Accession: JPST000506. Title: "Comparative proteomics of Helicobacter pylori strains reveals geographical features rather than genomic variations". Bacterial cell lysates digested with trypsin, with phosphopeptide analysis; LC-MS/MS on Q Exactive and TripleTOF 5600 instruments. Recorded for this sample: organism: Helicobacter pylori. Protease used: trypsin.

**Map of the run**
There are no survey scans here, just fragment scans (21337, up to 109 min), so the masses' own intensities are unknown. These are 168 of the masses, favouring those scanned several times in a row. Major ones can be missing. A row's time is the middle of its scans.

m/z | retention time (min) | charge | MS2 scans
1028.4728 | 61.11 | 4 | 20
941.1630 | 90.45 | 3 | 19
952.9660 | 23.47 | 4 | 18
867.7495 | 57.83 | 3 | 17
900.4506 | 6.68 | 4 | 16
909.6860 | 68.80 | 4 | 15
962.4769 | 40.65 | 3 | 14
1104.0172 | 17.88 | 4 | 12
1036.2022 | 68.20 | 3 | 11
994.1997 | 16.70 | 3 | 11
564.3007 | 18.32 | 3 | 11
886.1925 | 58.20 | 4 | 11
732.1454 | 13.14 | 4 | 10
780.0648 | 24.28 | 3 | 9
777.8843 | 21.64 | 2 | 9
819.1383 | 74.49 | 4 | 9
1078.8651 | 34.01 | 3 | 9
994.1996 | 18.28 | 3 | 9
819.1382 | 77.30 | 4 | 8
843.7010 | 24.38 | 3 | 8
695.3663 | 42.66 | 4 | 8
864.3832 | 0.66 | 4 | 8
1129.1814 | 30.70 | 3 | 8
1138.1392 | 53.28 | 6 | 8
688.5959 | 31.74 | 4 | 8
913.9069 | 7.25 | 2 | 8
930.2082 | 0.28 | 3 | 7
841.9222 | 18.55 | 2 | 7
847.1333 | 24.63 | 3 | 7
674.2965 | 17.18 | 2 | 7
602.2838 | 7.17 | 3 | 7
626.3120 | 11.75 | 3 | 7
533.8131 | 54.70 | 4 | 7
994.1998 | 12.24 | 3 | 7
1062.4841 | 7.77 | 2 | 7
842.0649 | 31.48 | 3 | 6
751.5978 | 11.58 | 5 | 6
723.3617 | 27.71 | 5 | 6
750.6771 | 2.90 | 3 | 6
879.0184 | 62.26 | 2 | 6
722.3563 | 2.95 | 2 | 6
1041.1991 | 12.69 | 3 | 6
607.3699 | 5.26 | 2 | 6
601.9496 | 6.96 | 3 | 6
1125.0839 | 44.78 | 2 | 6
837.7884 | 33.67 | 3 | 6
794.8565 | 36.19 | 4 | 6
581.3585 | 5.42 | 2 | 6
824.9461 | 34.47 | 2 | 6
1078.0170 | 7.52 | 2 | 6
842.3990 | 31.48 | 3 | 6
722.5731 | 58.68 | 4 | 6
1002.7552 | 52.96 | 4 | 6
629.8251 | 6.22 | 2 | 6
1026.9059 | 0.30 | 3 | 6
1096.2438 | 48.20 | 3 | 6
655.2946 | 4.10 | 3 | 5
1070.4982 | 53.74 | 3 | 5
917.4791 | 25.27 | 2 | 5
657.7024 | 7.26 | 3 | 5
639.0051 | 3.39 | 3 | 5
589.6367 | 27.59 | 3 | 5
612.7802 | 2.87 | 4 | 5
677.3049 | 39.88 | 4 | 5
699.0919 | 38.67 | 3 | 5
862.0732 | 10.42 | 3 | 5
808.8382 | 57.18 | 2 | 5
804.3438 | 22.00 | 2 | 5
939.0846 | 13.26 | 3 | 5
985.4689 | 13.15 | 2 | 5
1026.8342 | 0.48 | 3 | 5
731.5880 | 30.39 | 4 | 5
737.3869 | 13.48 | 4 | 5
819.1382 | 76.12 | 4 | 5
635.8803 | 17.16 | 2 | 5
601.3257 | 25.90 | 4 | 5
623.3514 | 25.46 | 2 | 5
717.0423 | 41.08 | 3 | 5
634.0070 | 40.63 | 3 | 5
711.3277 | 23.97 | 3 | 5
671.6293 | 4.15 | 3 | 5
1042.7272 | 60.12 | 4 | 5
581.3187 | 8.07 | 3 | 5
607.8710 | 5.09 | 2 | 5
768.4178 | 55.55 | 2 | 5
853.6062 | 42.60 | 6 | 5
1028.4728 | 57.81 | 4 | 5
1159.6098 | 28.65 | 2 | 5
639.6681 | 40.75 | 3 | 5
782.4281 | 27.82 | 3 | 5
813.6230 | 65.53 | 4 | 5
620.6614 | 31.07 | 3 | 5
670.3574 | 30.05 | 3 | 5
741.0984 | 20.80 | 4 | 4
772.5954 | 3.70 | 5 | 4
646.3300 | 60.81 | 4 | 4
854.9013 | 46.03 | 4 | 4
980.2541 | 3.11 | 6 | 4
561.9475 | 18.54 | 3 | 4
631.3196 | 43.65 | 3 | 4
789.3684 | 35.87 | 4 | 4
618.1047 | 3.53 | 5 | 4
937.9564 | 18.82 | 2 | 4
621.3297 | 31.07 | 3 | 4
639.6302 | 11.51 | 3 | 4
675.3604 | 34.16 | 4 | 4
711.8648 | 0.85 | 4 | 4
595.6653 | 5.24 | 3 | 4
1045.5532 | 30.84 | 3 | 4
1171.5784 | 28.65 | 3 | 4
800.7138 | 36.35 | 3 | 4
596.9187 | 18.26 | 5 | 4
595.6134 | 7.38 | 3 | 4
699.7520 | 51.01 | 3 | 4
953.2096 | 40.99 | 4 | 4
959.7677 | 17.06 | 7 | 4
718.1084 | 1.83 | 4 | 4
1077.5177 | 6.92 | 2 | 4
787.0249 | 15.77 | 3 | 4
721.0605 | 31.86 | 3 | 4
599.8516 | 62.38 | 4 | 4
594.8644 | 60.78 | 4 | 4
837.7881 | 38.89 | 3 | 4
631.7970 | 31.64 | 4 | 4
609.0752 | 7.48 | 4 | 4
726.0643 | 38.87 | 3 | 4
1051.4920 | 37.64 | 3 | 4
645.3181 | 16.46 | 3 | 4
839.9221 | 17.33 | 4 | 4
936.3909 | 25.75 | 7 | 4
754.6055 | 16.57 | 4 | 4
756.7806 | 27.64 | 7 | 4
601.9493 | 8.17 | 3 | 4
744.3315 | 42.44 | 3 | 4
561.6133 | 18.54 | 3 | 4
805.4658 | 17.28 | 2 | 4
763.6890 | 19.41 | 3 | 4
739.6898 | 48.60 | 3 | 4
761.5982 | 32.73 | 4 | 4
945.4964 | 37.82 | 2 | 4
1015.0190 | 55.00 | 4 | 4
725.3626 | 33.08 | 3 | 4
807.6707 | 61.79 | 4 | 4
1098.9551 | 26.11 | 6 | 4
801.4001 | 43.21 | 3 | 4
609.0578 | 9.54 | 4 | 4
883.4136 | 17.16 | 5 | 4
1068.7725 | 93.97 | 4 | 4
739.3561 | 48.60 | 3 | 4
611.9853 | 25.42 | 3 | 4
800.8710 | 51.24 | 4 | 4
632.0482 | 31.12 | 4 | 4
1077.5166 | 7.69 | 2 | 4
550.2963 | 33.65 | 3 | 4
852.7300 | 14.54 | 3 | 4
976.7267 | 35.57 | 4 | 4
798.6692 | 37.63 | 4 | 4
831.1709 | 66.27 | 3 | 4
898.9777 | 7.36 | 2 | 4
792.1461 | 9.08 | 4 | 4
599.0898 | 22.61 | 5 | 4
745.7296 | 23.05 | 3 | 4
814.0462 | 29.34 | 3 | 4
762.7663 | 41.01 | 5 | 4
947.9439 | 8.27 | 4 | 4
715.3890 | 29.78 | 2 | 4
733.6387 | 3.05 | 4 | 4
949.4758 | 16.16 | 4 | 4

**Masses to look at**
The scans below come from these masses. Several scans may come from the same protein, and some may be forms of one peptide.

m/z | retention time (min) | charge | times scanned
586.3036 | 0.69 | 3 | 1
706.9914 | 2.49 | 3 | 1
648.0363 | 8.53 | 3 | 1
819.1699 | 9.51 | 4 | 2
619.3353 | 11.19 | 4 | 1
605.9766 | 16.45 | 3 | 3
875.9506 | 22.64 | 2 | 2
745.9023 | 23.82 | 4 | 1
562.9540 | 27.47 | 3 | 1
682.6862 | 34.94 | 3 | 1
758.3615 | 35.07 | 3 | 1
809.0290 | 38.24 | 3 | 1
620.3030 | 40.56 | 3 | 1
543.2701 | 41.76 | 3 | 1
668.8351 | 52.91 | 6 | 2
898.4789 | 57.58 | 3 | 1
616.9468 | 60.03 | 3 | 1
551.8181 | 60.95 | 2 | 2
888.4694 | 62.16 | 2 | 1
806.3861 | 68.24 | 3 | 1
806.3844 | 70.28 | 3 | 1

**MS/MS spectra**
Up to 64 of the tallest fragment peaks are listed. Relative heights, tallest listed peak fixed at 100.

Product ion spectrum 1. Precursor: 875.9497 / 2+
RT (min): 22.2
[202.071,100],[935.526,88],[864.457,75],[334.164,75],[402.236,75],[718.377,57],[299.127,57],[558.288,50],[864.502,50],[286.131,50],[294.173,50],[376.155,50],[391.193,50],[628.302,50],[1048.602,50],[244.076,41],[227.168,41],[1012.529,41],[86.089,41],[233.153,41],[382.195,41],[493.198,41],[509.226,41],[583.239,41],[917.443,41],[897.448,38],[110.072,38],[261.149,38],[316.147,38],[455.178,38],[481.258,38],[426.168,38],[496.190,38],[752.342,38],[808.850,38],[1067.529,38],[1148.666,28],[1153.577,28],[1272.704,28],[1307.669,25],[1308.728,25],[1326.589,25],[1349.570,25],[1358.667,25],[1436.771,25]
Proposed peptides:
1. SNIEC(cam)VIAPFVLNFK (0.90)
Ions assigned: 294.173 [y2] | 391.193 [y3-17] | 864.502 [y7] | 935.526 [y8] | 1048.602 [y9] | 1307.669 [y11] | 1436.771 [y12]

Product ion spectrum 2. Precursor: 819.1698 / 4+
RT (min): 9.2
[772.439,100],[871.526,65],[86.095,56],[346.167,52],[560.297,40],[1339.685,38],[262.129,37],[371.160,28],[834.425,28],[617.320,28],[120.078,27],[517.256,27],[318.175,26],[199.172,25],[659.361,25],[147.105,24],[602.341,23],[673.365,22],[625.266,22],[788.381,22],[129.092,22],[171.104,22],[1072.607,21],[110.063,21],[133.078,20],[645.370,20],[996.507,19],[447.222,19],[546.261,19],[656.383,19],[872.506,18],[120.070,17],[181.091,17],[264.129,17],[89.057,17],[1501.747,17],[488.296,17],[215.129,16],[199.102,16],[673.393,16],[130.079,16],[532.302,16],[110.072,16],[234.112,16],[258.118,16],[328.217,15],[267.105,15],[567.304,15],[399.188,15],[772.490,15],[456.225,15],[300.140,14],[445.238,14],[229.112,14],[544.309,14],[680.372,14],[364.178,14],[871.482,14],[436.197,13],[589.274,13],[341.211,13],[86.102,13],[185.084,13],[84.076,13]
Proposed peptides: none found

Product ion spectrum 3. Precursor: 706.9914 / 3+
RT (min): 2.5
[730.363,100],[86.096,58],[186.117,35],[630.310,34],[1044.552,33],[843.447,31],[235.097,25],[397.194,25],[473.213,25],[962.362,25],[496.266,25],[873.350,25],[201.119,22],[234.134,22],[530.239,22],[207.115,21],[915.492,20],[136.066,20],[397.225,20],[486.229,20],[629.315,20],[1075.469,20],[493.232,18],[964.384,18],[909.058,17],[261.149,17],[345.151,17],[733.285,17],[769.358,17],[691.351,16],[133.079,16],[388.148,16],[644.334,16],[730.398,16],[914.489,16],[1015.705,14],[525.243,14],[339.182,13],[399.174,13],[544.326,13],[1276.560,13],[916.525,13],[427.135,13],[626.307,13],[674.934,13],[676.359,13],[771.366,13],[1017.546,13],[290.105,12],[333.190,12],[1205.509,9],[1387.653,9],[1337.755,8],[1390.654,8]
Proposed peptides: none found

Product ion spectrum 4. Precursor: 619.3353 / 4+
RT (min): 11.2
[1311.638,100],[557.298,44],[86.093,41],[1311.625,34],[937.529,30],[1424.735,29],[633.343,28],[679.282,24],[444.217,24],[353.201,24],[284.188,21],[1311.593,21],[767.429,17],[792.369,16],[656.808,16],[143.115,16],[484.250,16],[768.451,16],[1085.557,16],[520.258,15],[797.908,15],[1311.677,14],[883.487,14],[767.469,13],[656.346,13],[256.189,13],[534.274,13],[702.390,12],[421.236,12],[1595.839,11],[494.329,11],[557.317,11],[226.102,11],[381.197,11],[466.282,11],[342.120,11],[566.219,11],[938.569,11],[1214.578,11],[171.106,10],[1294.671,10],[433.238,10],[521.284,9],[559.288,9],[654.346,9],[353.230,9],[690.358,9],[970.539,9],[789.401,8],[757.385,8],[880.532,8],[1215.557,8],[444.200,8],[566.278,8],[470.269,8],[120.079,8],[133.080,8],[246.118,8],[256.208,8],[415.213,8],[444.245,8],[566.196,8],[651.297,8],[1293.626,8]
Proposed peptides:
1. (cam)-ILC(cam)LPLIGIIPEDSHIISATNK (0.90)
Ions assigned: 86.093 [L/I immonium] | 143.115 [a1] | 171.106 [b1] | 256.208 [a2] | 284.188 [b2] | 342.120 [int PED] | 415.213 [y4-18] | 433.238 [y4] | 444.217 [b3] | 484.250 [int LC(cam)LP] | 494.329 [int PLIGI] | 520.258 [y5] | 534.274 [y10-18^2+] | 557.317 [b4] | 633.343 [y6] | 654.346 [b5] | 656.346 [y12^2+] | 679.282 [int PEDSHI] | 767.429 [b6] | 789.401 [y15-17^2+] | 797.908 [y15^2+] | 880.532 [b7] | 883.487 [y8] | 937.529 [b8] | 970.539 [y9] | 1085.557 [y10] | 1214.578 [y11] | 1293.626 [y12-18] | 1294.671 [y12-17] | 1311.638 [y12] | 1424.735 [y13]

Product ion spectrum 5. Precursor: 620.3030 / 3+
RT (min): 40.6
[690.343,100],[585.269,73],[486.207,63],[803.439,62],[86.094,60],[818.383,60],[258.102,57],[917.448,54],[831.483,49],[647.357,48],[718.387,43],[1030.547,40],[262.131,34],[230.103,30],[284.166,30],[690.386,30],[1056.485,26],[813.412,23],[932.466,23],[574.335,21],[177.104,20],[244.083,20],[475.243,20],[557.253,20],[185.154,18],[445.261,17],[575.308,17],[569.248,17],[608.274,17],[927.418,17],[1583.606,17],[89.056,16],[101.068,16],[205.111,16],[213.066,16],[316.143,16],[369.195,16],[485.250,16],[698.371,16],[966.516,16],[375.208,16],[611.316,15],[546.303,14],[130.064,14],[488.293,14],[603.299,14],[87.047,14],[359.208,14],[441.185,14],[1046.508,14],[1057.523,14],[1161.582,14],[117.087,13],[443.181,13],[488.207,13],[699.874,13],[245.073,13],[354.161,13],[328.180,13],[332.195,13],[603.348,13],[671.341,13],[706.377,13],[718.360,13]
Proposed peptides:
1. (cam)-AEIDVLDNELSDLLDK (0.65)
2. AE(cam)IDVLDNELSDLLDK (0.05)
The doubt is over which residue is modified.
Ions assigned (best match): 86.094 [L/I immonium] | 101.068 [a1] | 230.103 [a2] | 258.102 [b2] | 262.131 [y2] | 316.143 [int LSD] | 328.180 [int IDV] | 375.208 [y3] | 486.207 [b4] | 488.293 [y4] | 585.269 [b5] | 603.348 [y5] | 690.343 [y6] | 698.371 [b6] | 803.439 [y7] | 813.412 [b7] | 927.418 [b8] | 932.466 [y8] | 1046.508 [y9] | 1056.485 [b9] | 1161.582 [y10]

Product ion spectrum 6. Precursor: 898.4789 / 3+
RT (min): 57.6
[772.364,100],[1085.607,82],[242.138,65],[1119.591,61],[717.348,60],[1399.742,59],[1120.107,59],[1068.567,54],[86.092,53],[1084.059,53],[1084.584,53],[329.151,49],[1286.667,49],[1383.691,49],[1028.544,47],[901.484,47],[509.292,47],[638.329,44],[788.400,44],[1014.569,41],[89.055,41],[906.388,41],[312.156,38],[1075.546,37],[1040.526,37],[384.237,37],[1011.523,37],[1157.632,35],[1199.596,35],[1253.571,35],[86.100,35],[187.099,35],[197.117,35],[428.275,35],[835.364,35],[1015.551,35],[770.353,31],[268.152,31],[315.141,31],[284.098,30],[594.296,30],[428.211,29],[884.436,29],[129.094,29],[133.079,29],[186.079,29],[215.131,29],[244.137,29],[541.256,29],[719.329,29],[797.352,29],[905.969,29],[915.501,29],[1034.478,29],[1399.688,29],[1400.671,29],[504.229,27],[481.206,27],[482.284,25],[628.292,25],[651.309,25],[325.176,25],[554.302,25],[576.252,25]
Proposed peptides:
1. LTAGLAGADLANIINEAALLAGRN(deam)NQK (0.45)
2. LTAGLAGADLANIINEAALLAGRNNQ(deam)K (0.25)
3. LTAGLAGADLANIINEAALLAGRNN(deam)QK (0.15)
The doubt is over which residue is modified.
Ions assigned (best match): 215.131 [b2] | 325.176 [b4-18] | 329.151 [int GRN(deam)] | 428.211 [int INEA] | 504.229 [y4] | 509.292 [b6-18] | 717.348 [y6] | 788.400 [y7] | 884.436 [y8-17] | 901.484 [y8] | 905.969 [y17^2+] | 1011.523 [y19-17^2+] | 1014.569 [y9] | 1068.567 [b12] | 1075.546 [y21-17^2+] | 1084.059 [y21^2+] | 1085.607 [y10] | 1119.591 [y22^2+] | 1120.107 [y22^2+ 13C] | 1399.742 [y13]

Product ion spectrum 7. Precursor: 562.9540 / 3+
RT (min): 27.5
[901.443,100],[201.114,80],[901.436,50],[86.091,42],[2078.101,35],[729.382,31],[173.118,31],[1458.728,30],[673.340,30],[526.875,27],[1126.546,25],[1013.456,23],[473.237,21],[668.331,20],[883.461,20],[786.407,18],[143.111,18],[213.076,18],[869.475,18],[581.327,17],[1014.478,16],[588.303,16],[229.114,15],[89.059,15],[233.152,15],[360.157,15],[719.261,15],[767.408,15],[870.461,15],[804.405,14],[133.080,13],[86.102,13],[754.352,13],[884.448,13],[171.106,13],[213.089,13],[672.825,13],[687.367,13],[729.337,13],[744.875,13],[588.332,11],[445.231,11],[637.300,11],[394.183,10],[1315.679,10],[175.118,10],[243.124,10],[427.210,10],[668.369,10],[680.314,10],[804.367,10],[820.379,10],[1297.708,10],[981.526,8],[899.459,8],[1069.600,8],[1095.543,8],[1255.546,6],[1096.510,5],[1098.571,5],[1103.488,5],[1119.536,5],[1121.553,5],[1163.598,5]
Proposed peptides:
1. SILPDFIPTDLWNR (0.99)
Ions assigned: 175.118 [y1] | 360.157 [int PDF] | 394.183 [y6-17^2+] | 473.237 [int LPDF] | 581.327 [y9^2+] | 588.332 [y4] | 673.340 [b6] | 687.367 [y11^2+] | 786.407 [y6-18] | 804.405 [y6] | 883.461 [b8] | 884.448 [y7-17] | 901.443 [y7]

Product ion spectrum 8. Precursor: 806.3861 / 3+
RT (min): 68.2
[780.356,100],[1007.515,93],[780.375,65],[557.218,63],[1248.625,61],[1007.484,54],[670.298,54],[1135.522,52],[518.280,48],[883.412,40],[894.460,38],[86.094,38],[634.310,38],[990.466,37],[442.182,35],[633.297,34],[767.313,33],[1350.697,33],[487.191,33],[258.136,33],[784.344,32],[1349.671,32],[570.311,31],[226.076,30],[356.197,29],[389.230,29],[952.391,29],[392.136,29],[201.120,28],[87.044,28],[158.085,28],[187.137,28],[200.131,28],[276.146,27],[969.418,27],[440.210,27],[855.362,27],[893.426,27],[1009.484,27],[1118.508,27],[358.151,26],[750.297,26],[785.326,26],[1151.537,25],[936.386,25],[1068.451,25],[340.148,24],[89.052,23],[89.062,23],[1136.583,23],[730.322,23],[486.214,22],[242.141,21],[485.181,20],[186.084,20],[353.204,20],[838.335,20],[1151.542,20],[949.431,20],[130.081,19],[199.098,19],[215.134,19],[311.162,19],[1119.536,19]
Proposed peptides:
1. NAPTNEDLNVTLQNIFN(deam)EIEK (0.99)
Ions assigned: 86.094 [L/I immonium] | 130.081 [y1-17] | 158.085 [a2] | 186.084 [b2] | 258.136 [y2-18] | 276.146 [y2] | 340.148 [int EDL-18] | 358.151 [int EDL] | 389.230 [y3] | 392.136 [int FN(deam)E] | 442.182 [int PTNE] | 487.191 [int N(deam)EIE] | 518.280 [y4] | 557.218 [int PTNED] | 633.297 [y5] | 670.298 [int PTNEDL] | 780.375 [y6] | 838.335 [b8-17] | 855.362 [b8] | 893.426 [y7] | 952.391 [b9-17] | 969.418 [b9] | 990.466 [y8-17] | 1007.515 [y8] | 1068.451 [b10] | 1118.508 [y9-17] | 1135.522 [y9] | 1151.537 [b11-18] | 1248.625 [y10] | 1349.671 [y11] | 1350.697 [y11 13C]

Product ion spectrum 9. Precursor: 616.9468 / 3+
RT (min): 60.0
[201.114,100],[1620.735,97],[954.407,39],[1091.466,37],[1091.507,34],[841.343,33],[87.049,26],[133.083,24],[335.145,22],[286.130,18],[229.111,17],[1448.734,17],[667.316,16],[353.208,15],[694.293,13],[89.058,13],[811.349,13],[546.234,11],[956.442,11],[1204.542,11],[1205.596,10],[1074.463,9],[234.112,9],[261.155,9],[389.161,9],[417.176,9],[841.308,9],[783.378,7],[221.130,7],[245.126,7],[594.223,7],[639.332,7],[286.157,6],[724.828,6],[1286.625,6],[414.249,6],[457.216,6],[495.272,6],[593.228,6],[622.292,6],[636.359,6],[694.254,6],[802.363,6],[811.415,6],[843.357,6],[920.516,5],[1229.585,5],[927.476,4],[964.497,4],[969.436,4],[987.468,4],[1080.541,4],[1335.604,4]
Proposed peptides:
1. DLGDLMIHLFTEEC(cam)R (0.99)
Ions assigned: 201.114 [a2] | 229.111 [b2] | 245.126 [int LM] | 261.155 [int LF] | 286.130 [b3] | 335.145 [y2] | 417.176 [int GDLM] | 495.272 [int LMIH] | 546.234 [y8^2+] | 593.228 [y4] | 694.293 [y5] | 724.828 [y11^2+] | 802.363 [y13-17^2+] | 841.343 [y6] | 954.407 [y7] | 1074.463 [y8-17] | 1091.507 [y8] | 1204.542 [y9] | 1335.604 [y10] | 1448.734 [y11] | 1620.735 [y13]

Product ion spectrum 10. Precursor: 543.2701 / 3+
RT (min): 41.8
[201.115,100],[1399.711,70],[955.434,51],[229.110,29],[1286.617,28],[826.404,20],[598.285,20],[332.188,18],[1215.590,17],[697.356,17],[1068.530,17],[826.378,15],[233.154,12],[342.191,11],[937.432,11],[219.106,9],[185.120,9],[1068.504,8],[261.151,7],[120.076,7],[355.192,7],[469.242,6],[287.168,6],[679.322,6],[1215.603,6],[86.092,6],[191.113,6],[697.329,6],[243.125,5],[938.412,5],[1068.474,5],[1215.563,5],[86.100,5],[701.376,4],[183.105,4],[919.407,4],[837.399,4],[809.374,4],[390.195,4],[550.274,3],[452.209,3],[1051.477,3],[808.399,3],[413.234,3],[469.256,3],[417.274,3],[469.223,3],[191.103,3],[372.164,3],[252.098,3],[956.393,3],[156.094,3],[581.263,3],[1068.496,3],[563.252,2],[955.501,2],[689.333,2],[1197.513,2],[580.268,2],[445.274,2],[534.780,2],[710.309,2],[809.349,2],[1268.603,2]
Proposed peptides:
1. DILAFLEEVENHAK (0.99)
Ions assigned: 201.115 [a2] | 229.110 [b2] | 332.188 [int LAF] | 342.191 [b3] | 355.192 [y3] | 390.195 [int FLE] | 413.234 [b4] | 445.274 [int ILAF] | 452.209 [y4-17] | 469.223 [y8-18^2+] | 469.256 [y4] | 534.780 [y9^2+] | 580.268 [y5-18] | 581.263 [y5-17] | 598.285 [y5] | 679.322 [y6-18] | 697.329 [b12-17^2+] | 697.356 [y6] | 808.399 [y7-18] | 809.374 [y7-17] | 826.404 [y7] | 937.432 [y8-18] | 938.412 [y8-17] | 955.434 [y8] | 1051.477 [y9-17] | 1068.530 [y9] | 1215.603 [y10] | 1268.603 [y11-18] | 1286.617 [y11] | 1399.711 [y12]

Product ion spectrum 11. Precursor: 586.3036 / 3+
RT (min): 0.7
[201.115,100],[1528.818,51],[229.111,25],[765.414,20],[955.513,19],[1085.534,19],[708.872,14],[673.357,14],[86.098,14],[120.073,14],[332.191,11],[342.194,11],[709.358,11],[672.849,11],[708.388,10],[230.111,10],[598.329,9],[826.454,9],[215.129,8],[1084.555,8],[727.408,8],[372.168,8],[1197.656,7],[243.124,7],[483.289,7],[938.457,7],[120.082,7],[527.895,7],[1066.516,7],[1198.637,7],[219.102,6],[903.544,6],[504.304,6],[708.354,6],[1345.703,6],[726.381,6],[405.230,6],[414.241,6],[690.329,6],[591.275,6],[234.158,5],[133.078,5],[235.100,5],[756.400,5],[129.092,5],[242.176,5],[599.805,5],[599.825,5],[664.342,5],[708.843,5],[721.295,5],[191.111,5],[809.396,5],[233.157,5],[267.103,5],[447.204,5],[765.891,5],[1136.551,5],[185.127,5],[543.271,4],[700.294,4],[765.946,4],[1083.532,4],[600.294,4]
Relative to scan 10, this peptide measures about 129.10 Da heavier. Recurring here: that scan's b2 and b3. Moved by the same mass: scan 10's y6 to 826.454 (y7 here), y7 to 955.513 (y8 here), y8 to 1084.555 (y9 here), y9 to 1197.656 (y10 here), y12 to 1528.818 (y13 here).
Proposed peptides:
1. DILAFLEEVEN(deam)HAKK (0.85)
Ions assigned: 86.098 [L/I immonium] | 120.082 [F immonium] | 229.111 [b2] | 230.111 [b2 13C] | 342.194 [b3] | 405.230 [y7-17^2+] | 483.289 [y4] | 598.329 [y5] | 664.342 [y11-17^2+] | 672.849 [y11^2+] | 673.357 [y11^2+ 13C] | 708.354 [y12^2+] | 709.358 [y6-18] | 727.408 [y6] | 756.400 [y13-17^2+] | 809.396 [y7-17] | 826.454 [y7] | 938.457 [y8-17] | 955.513 [y8] | 1066.516 [y9-18] | 1084.555 [y9] | 1197.656 [y10] | 1528.818 [y13]

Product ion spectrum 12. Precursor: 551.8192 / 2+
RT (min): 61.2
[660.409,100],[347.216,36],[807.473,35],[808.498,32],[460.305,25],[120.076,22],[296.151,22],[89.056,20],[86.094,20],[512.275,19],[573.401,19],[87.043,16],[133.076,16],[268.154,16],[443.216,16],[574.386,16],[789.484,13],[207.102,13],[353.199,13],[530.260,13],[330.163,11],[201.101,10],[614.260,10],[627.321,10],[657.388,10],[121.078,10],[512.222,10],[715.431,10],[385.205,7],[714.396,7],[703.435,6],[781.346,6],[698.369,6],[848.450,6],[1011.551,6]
Proposed peptides:
1. (pyro)-QAIFSLLSLK (0.99)
Ions assigned: 86.094 [L/I immonium] | 120.076 [F immonium] | 268.154 [a3] | 296.151 [b3] | 347.216 [y3] | 443.216 [b4] | 460.305 [y4] | 512.222 [b5-18] | 530.260 [b5] | 660.409 [y6] | 789.484 [y7-18] | 807.473 [y7]

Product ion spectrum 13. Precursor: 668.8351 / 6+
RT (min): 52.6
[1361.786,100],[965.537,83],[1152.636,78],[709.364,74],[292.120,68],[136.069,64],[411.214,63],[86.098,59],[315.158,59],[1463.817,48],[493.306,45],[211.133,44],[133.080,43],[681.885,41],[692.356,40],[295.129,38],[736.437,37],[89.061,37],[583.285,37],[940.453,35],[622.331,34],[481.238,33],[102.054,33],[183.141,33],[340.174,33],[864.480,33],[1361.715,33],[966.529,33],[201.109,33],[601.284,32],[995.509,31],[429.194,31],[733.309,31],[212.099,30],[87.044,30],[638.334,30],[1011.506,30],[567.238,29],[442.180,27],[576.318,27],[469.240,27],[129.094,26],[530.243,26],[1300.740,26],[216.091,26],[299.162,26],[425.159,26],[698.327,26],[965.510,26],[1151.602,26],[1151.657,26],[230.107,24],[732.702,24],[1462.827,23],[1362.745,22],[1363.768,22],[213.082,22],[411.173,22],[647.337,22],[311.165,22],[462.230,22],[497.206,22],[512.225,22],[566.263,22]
Proposed peptides:
1. NSINTAPLEALN(deam)AYLLDPNTEYQTPLKSAEIEAFKK (0.35)
2. NSINTAPLEALNAYLLDPN(deam)TEYQTPLKSAEIEAFKK (0.25)
3. NSINTAPLEALNAYLLDPNTEYQTPLKSAEIEAFKK via the M+1 peak (0.20)
4. NSINTAPLEALNAYLLDPNTEYQ(deam)TPLKSAEIEAFKK (0.05)
Deamidation and a 13C precursor both add about 1 Da.
Ions assigned (best match): 86.098 [L/I immonium] | 102.054 [E immonium] | 315.158 [b3] | 340.174 [int PLE] | 411.173 [b4-18] | 411.214 [int APLE] | 429.194 [b4] | 442.180 [int PNTE] | 493.306 [y4] | 512.225 [b5-18] | 530.243 [b5] | 583.285 [b6-18] | 601.284 [b6] | 622.331 [y5] | 698.327 [b7] | 864.480 [y7] | 940.453 [b9] | 1011.506 [b10]

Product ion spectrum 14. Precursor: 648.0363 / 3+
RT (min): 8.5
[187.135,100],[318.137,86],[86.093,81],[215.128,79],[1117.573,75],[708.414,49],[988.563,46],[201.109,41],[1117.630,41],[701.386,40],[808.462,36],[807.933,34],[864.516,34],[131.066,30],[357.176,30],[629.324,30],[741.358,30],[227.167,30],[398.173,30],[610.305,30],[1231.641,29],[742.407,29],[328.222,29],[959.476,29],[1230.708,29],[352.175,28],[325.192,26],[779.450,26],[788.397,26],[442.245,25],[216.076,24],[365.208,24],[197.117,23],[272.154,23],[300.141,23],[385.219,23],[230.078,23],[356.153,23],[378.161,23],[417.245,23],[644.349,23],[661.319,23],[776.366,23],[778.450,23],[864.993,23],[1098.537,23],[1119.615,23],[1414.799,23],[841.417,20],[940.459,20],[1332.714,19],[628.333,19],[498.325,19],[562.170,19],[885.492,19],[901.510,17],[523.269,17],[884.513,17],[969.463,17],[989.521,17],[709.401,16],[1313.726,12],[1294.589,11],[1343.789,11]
Proposed peptides:
1. TLISIALLESSLGLNNKR (0.99)
Ions assigned: 328.222 [b3] | 417.245 [y3] | 442.245 [y8-18^2+] | 701.386 [y6] | 807.933 [y15^2+] | 864.516 [y16^2+] | 884.513 [b17^2+] | 901.510 [y8] | 988.563 [y9] | 1117.573 [y10] | 1230.708 [y11] | 1343.789 [y12] | 1414.799 [y13]

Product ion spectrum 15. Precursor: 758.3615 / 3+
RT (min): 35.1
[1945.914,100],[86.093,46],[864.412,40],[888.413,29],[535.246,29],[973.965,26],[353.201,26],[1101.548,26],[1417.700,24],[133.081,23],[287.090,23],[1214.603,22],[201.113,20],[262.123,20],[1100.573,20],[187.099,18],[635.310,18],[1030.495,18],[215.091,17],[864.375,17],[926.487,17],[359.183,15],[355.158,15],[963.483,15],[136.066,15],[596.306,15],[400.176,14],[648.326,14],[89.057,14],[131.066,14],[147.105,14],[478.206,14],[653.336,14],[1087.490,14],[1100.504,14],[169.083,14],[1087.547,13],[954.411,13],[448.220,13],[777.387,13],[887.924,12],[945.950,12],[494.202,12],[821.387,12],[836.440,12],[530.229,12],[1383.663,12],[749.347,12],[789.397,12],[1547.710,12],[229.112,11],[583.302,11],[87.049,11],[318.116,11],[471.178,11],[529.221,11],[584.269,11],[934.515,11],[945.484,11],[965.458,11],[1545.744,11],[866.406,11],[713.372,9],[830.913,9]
Proposed peptides:
1. VDIGNDIEGFLHVSEISWDK (0.99)
Ions assigned: 86.093 [L/I immonium] | 400.176 [int DIGN] | 448.220 [y3] | 535.246 [y4] | 648.326 [y5] | 777.387 [y6] | 821.387 [y14-18^2+] | 864.412 [y7] | 887.924 [y15^2+] | 945.484 [y8-18] | 963.483 [y8] | 1087.547 [y19^2+] | 1100.504 [y9] | 1417.700 [y12] | 1945.914 [y17]

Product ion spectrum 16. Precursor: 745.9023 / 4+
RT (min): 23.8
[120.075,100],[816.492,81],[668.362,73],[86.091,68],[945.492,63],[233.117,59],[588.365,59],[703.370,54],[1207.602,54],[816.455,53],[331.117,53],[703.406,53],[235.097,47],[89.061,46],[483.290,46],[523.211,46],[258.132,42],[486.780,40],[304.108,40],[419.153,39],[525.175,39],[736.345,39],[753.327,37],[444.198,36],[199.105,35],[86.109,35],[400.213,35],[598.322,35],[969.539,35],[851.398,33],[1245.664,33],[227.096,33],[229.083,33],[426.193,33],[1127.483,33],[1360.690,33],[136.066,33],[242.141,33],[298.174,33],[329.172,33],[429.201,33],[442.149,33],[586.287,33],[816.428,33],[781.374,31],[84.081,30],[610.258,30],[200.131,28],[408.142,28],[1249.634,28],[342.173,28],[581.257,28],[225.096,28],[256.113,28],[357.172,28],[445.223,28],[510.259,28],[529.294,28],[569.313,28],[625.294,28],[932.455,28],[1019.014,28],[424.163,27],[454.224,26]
Proposed peptides: no confident match

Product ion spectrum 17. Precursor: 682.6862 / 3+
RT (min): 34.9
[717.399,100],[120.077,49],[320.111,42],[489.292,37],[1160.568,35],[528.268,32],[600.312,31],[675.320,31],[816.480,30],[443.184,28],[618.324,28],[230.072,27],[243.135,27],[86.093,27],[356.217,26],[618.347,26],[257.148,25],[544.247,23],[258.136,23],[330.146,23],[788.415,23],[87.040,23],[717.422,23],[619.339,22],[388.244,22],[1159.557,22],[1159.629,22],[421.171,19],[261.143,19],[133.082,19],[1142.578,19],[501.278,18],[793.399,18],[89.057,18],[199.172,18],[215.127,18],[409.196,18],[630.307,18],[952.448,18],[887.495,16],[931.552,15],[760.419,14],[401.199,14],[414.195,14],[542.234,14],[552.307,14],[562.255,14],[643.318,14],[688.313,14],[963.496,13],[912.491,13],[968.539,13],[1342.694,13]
Proposed peptides:
1. GDFLELLVNDNVVETIQK (0.99)
Ions assigned: 86.093 [L/I immonium] | 258.136 [y2-17] | 356.217 [int LEL] | 388.244 [y3] | 443.184 [int VNDN] | 489.292 [y4] | 544.247 [b5-18] | 562.255 [b5] | 600.312 [y5-18] | 618.347 [y5] | 675.320 [b6] | 717.422 [y6] | 760.419 [a7] | 788.415 [b7] | 816.480 [y7] | 887.495 [b8] | 912.491 [y8-18] | 1142.578 [y10-17] | 1159.629 [y10]

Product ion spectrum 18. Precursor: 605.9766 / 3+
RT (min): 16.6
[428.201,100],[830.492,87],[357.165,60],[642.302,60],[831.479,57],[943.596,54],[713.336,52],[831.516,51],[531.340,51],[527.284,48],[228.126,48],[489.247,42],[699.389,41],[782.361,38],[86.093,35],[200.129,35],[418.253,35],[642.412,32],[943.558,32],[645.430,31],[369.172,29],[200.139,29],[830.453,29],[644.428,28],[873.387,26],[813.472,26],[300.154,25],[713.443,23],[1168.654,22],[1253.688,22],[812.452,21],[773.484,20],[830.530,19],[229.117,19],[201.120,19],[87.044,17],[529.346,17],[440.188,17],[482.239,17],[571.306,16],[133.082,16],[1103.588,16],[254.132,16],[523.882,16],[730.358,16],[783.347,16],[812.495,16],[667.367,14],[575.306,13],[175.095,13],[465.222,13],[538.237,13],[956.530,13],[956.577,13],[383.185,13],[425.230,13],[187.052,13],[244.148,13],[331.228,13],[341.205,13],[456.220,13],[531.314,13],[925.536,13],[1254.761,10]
Proposed peptides:
1. (cam)-AVEAVDAC(cam)LGEILSLAK (0.75)
Ions assigned: 86.093 [L/I immonium] | 200.139 [a2] | 201.120 [y2-17] | 228.126 [b2] | 229.117 [int VE] | 300.154 [int VEA] | 331.228 [y3] | 357.165 [b3] | 418.253 [y4] | 428.201 [b4] | 527.284 [b5] | 531.340 [y5] | 642.302 [b6] | 644.428 [y6] | 713.336 [b7] | 730.358 [y14^2+] | 773.484 [y7] | 812.495 [y8-18] | 813.472 [y8-17] | 830.492 [y8] | 873.387 [b8] | 925.536 [y9-18] | 943.596 [y9] | 1103.588 [y10]

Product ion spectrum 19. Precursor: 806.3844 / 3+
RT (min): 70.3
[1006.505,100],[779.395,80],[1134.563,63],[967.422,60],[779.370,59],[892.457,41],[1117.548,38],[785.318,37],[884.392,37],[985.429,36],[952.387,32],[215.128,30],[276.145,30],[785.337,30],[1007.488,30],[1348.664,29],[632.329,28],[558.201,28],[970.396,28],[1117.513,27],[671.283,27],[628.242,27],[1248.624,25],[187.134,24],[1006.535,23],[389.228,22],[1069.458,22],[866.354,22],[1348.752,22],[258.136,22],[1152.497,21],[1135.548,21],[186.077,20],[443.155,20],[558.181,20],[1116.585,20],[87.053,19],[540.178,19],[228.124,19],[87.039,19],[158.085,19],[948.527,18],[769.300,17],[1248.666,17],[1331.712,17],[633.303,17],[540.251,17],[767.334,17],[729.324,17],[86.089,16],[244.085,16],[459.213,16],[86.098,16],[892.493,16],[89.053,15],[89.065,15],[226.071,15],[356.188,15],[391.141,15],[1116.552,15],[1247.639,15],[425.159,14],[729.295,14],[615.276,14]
Proposed peptides:
1. N(deam)APTNEDLNVTLQNIFNEIEK (0.60)
2. NAPTN(deam)EDLNVTLQNIFNEIEK (0.25)
3. NAPTNEDLN(deam)VTLQNIFNEIEK (0.10)
The doubt is over which residue is modified.
Ions assigned (best match): 86.098 [L/I immonium] | 87.053 [N immonium] | 258.136 [y2-18] | 276.145 [y2] | 356.188 [int LQN] | 389.228 [y3] | 615.276 [y5-17] | 628.242 [b6] | 632.329 [y5] | 779.395 [y6] | 892.493 [y7] | 952.387 [b9-18] | 970.396 [b9] | 1006.535 [y8] | 1069.458 [b10] | 1116.585 [y9-18] | 1117.548 [y9-17] | 1134.563 [y9] | 1135.548 [y9 13C] | 1152.497 [b11-18] | 1247.639 [y10] | 1331.712 [y11-17] | 1348.752 [y11]

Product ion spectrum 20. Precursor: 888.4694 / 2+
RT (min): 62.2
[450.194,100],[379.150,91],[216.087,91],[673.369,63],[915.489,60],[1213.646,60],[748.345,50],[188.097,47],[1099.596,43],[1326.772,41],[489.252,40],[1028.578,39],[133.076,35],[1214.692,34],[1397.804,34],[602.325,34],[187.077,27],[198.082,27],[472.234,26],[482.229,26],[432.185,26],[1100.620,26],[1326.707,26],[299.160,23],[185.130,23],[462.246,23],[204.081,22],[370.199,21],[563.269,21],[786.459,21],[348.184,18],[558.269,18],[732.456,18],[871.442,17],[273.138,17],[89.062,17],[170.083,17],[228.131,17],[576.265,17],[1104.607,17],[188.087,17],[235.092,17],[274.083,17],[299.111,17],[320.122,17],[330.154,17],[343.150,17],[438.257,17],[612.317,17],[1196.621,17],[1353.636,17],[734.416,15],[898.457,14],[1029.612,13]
Proposed peptides:
1. (cam)-SAYALNALELALNDLK (0.70)
Ions assigned: 188.097 [a2] | 198.082 [b2-18] | 216.087 [b2] | 228.131 [int LN] | 299.160 [int ALN] | 343.150 [int LND] | 348.184 [int YAL] | 370.199 [int ALNA] | 379.150 [b3] | 432.185 [b4-18] | 450.194 [b4] | 472.234 [y4-17] | 489.252 [y4] | 563.269 [b5] | 602.325 [y5] | 673.369 [y6] | 748.345 [b7] | 786.459 [y7] | 898.457 [y8-17] | 915.489 [y8] | 1028.578 [y9] | 1099.596 [y10] | 1196.621 [y11-17] | 1213.646 [y11] | 1326.772 [y12] | 1397.804 [y13]

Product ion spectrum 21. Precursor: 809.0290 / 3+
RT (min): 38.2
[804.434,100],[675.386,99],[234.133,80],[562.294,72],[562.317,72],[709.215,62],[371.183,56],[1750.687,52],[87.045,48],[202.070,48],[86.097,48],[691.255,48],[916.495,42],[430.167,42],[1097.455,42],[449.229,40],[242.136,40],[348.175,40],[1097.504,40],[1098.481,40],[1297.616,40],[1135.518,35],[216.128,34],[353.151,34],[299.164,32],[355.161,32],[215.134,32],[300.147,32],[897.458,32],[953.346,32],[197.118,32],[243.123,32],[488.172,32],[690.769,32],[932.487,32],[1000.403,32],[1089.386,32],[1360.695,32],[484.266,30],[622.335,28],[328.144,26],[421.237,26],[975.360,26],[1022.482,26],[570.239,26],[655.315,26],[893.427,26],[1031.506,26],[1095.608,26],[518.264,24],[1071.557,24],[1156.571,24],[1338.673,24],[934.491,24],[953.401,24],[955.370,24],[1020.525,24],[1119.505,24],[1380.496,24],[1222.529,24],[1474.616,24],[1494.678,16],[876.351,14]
Proposed peptides:
1. NDDNIDHEIYELQEILTNSK with a sodium ion in place of a proton (+21.982 Da); the site is not settled (0.40)
Ions assigned: 86.097 [L/I immonium] | 216.128 [y2-18] | 234.133 [y2] | 348.175 [y3] | 371.183 [int ELQ] | 449.229 [y4] | 484.266 [int LQEI] | 488.172 [b8^2+] | 562.317 [y5] | 675.386 [y6] | 690.769 [b11^2+] | 691.255 [b6-18] | 709.215 [b6] | 804.434 [y7] | 932.487 [y8] | 975.360 [b8] | 1098.481 [y18^2+] | 1156.571 [y10-18] | 1380.496 [b11] | 1750.687 [b14]

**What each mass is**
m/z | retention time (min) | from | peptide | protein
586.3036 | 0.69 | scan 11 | DILAFLEEVEN(deam)HAKK | gyrB
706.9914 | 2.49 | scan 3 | unassigned | -
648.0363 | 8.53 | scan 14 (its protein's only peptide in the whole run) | TLISIALLESSLGLNNKR | Transglycosylase SLT domain-containing protein (A0ABD7CBM2) (rests on one peptide)
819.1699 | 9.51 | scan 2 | unassigned | -
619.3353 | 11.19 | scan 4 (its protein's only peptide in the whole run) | (cam)-ILC(cam)LPLIGIIPEDSHIISATNK | Septum site-determining protein MinD (A0AB36S1R1) (rests on one peptide)
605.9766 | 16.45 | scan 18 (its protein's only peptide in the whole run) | (cam)-AVEAVDAC(cam)LGEILSLAK (uncertain) | gpmI, if the peptide is right (rests on one peptide)
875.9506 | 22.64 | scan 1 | SNIEC(cam)VIAPFVLNFK | mfd
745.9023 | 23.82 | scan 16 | unassigned | -
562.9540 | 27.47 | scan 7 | SILPDFIPTDLWNR | rpoBC
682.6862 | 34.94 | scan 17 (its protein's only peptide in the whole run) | GDFLELLVNDNVVETIQK | UDP-N-acetylmuramate--L-alanine ligase (A0AAX0RIH3) (rests on one peptide)
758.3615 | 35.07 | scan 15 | VDIGNDIEGFLHVSEISWDK | rpsA
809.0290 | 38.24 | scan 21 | NDDNIDHEIYELQEILTNSK, carrying a sodium ion in place of a proton (+21.982 Da) at an undetermined site (only a guess) | DUF5644 domain-containing protein (A0A7K1NYY0), if the peptide is right
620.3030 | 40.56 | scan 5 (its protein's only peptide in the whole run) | (cam)-AEIDVLDNELSDLLDK (uncertain) | a variant or close relative of chorismate mutase (A0A086RSR3), if the peptide is right (rests on one peptide)
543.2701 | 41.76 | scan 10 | DILAFLEEVENHAK | gyrB
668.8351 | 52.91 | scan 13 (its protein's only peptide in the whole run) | NSINTAPLEALN(deam)AYLLDPNTEYQTPLKSAEIEAFKK (uncertain) | tal (rests on one peptide)
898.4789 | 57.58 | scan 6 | LTAGLAGADLANIINEAALLAGRN(deam)NQK (site uncertain) | ftsH
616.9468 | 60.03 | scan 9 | DLGDLMIHLFTEEC(cam)R | ybeB
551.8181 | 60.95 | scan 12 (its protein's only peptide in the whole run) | (pyro)-QAIFSLLSLK | Restriction endonuclease subunit R (A0A1Q9J909) (rests on one peptide)
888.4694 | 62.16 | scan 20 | (cam)-SAYALNALELALNDLK (uncertain) | Alanine--glyoxylate aminotransferase family protein (A0AAE7TSC4), if the peptide is right
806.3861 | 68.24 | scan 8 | NAPTNEDLNVTLQNIFN(deam)EIEK | a variant or close relative of site-specific DNA-methyltransferase (adenine-specific) (A0A438XZ86)
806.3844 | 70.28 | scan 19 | N(deam)APTNEDLNVTLQNIFNEIEK (site uncertain) | a variant or close relative of site-specific DNA-methyltransferase (adenine-specific) (A0A438XZ86)

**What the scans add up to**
- Scans 10 and 11: 2 peptides of DNA gyrase subunit B (gyrB, P55992). These scans cover residues 687-701 of its 773 residues.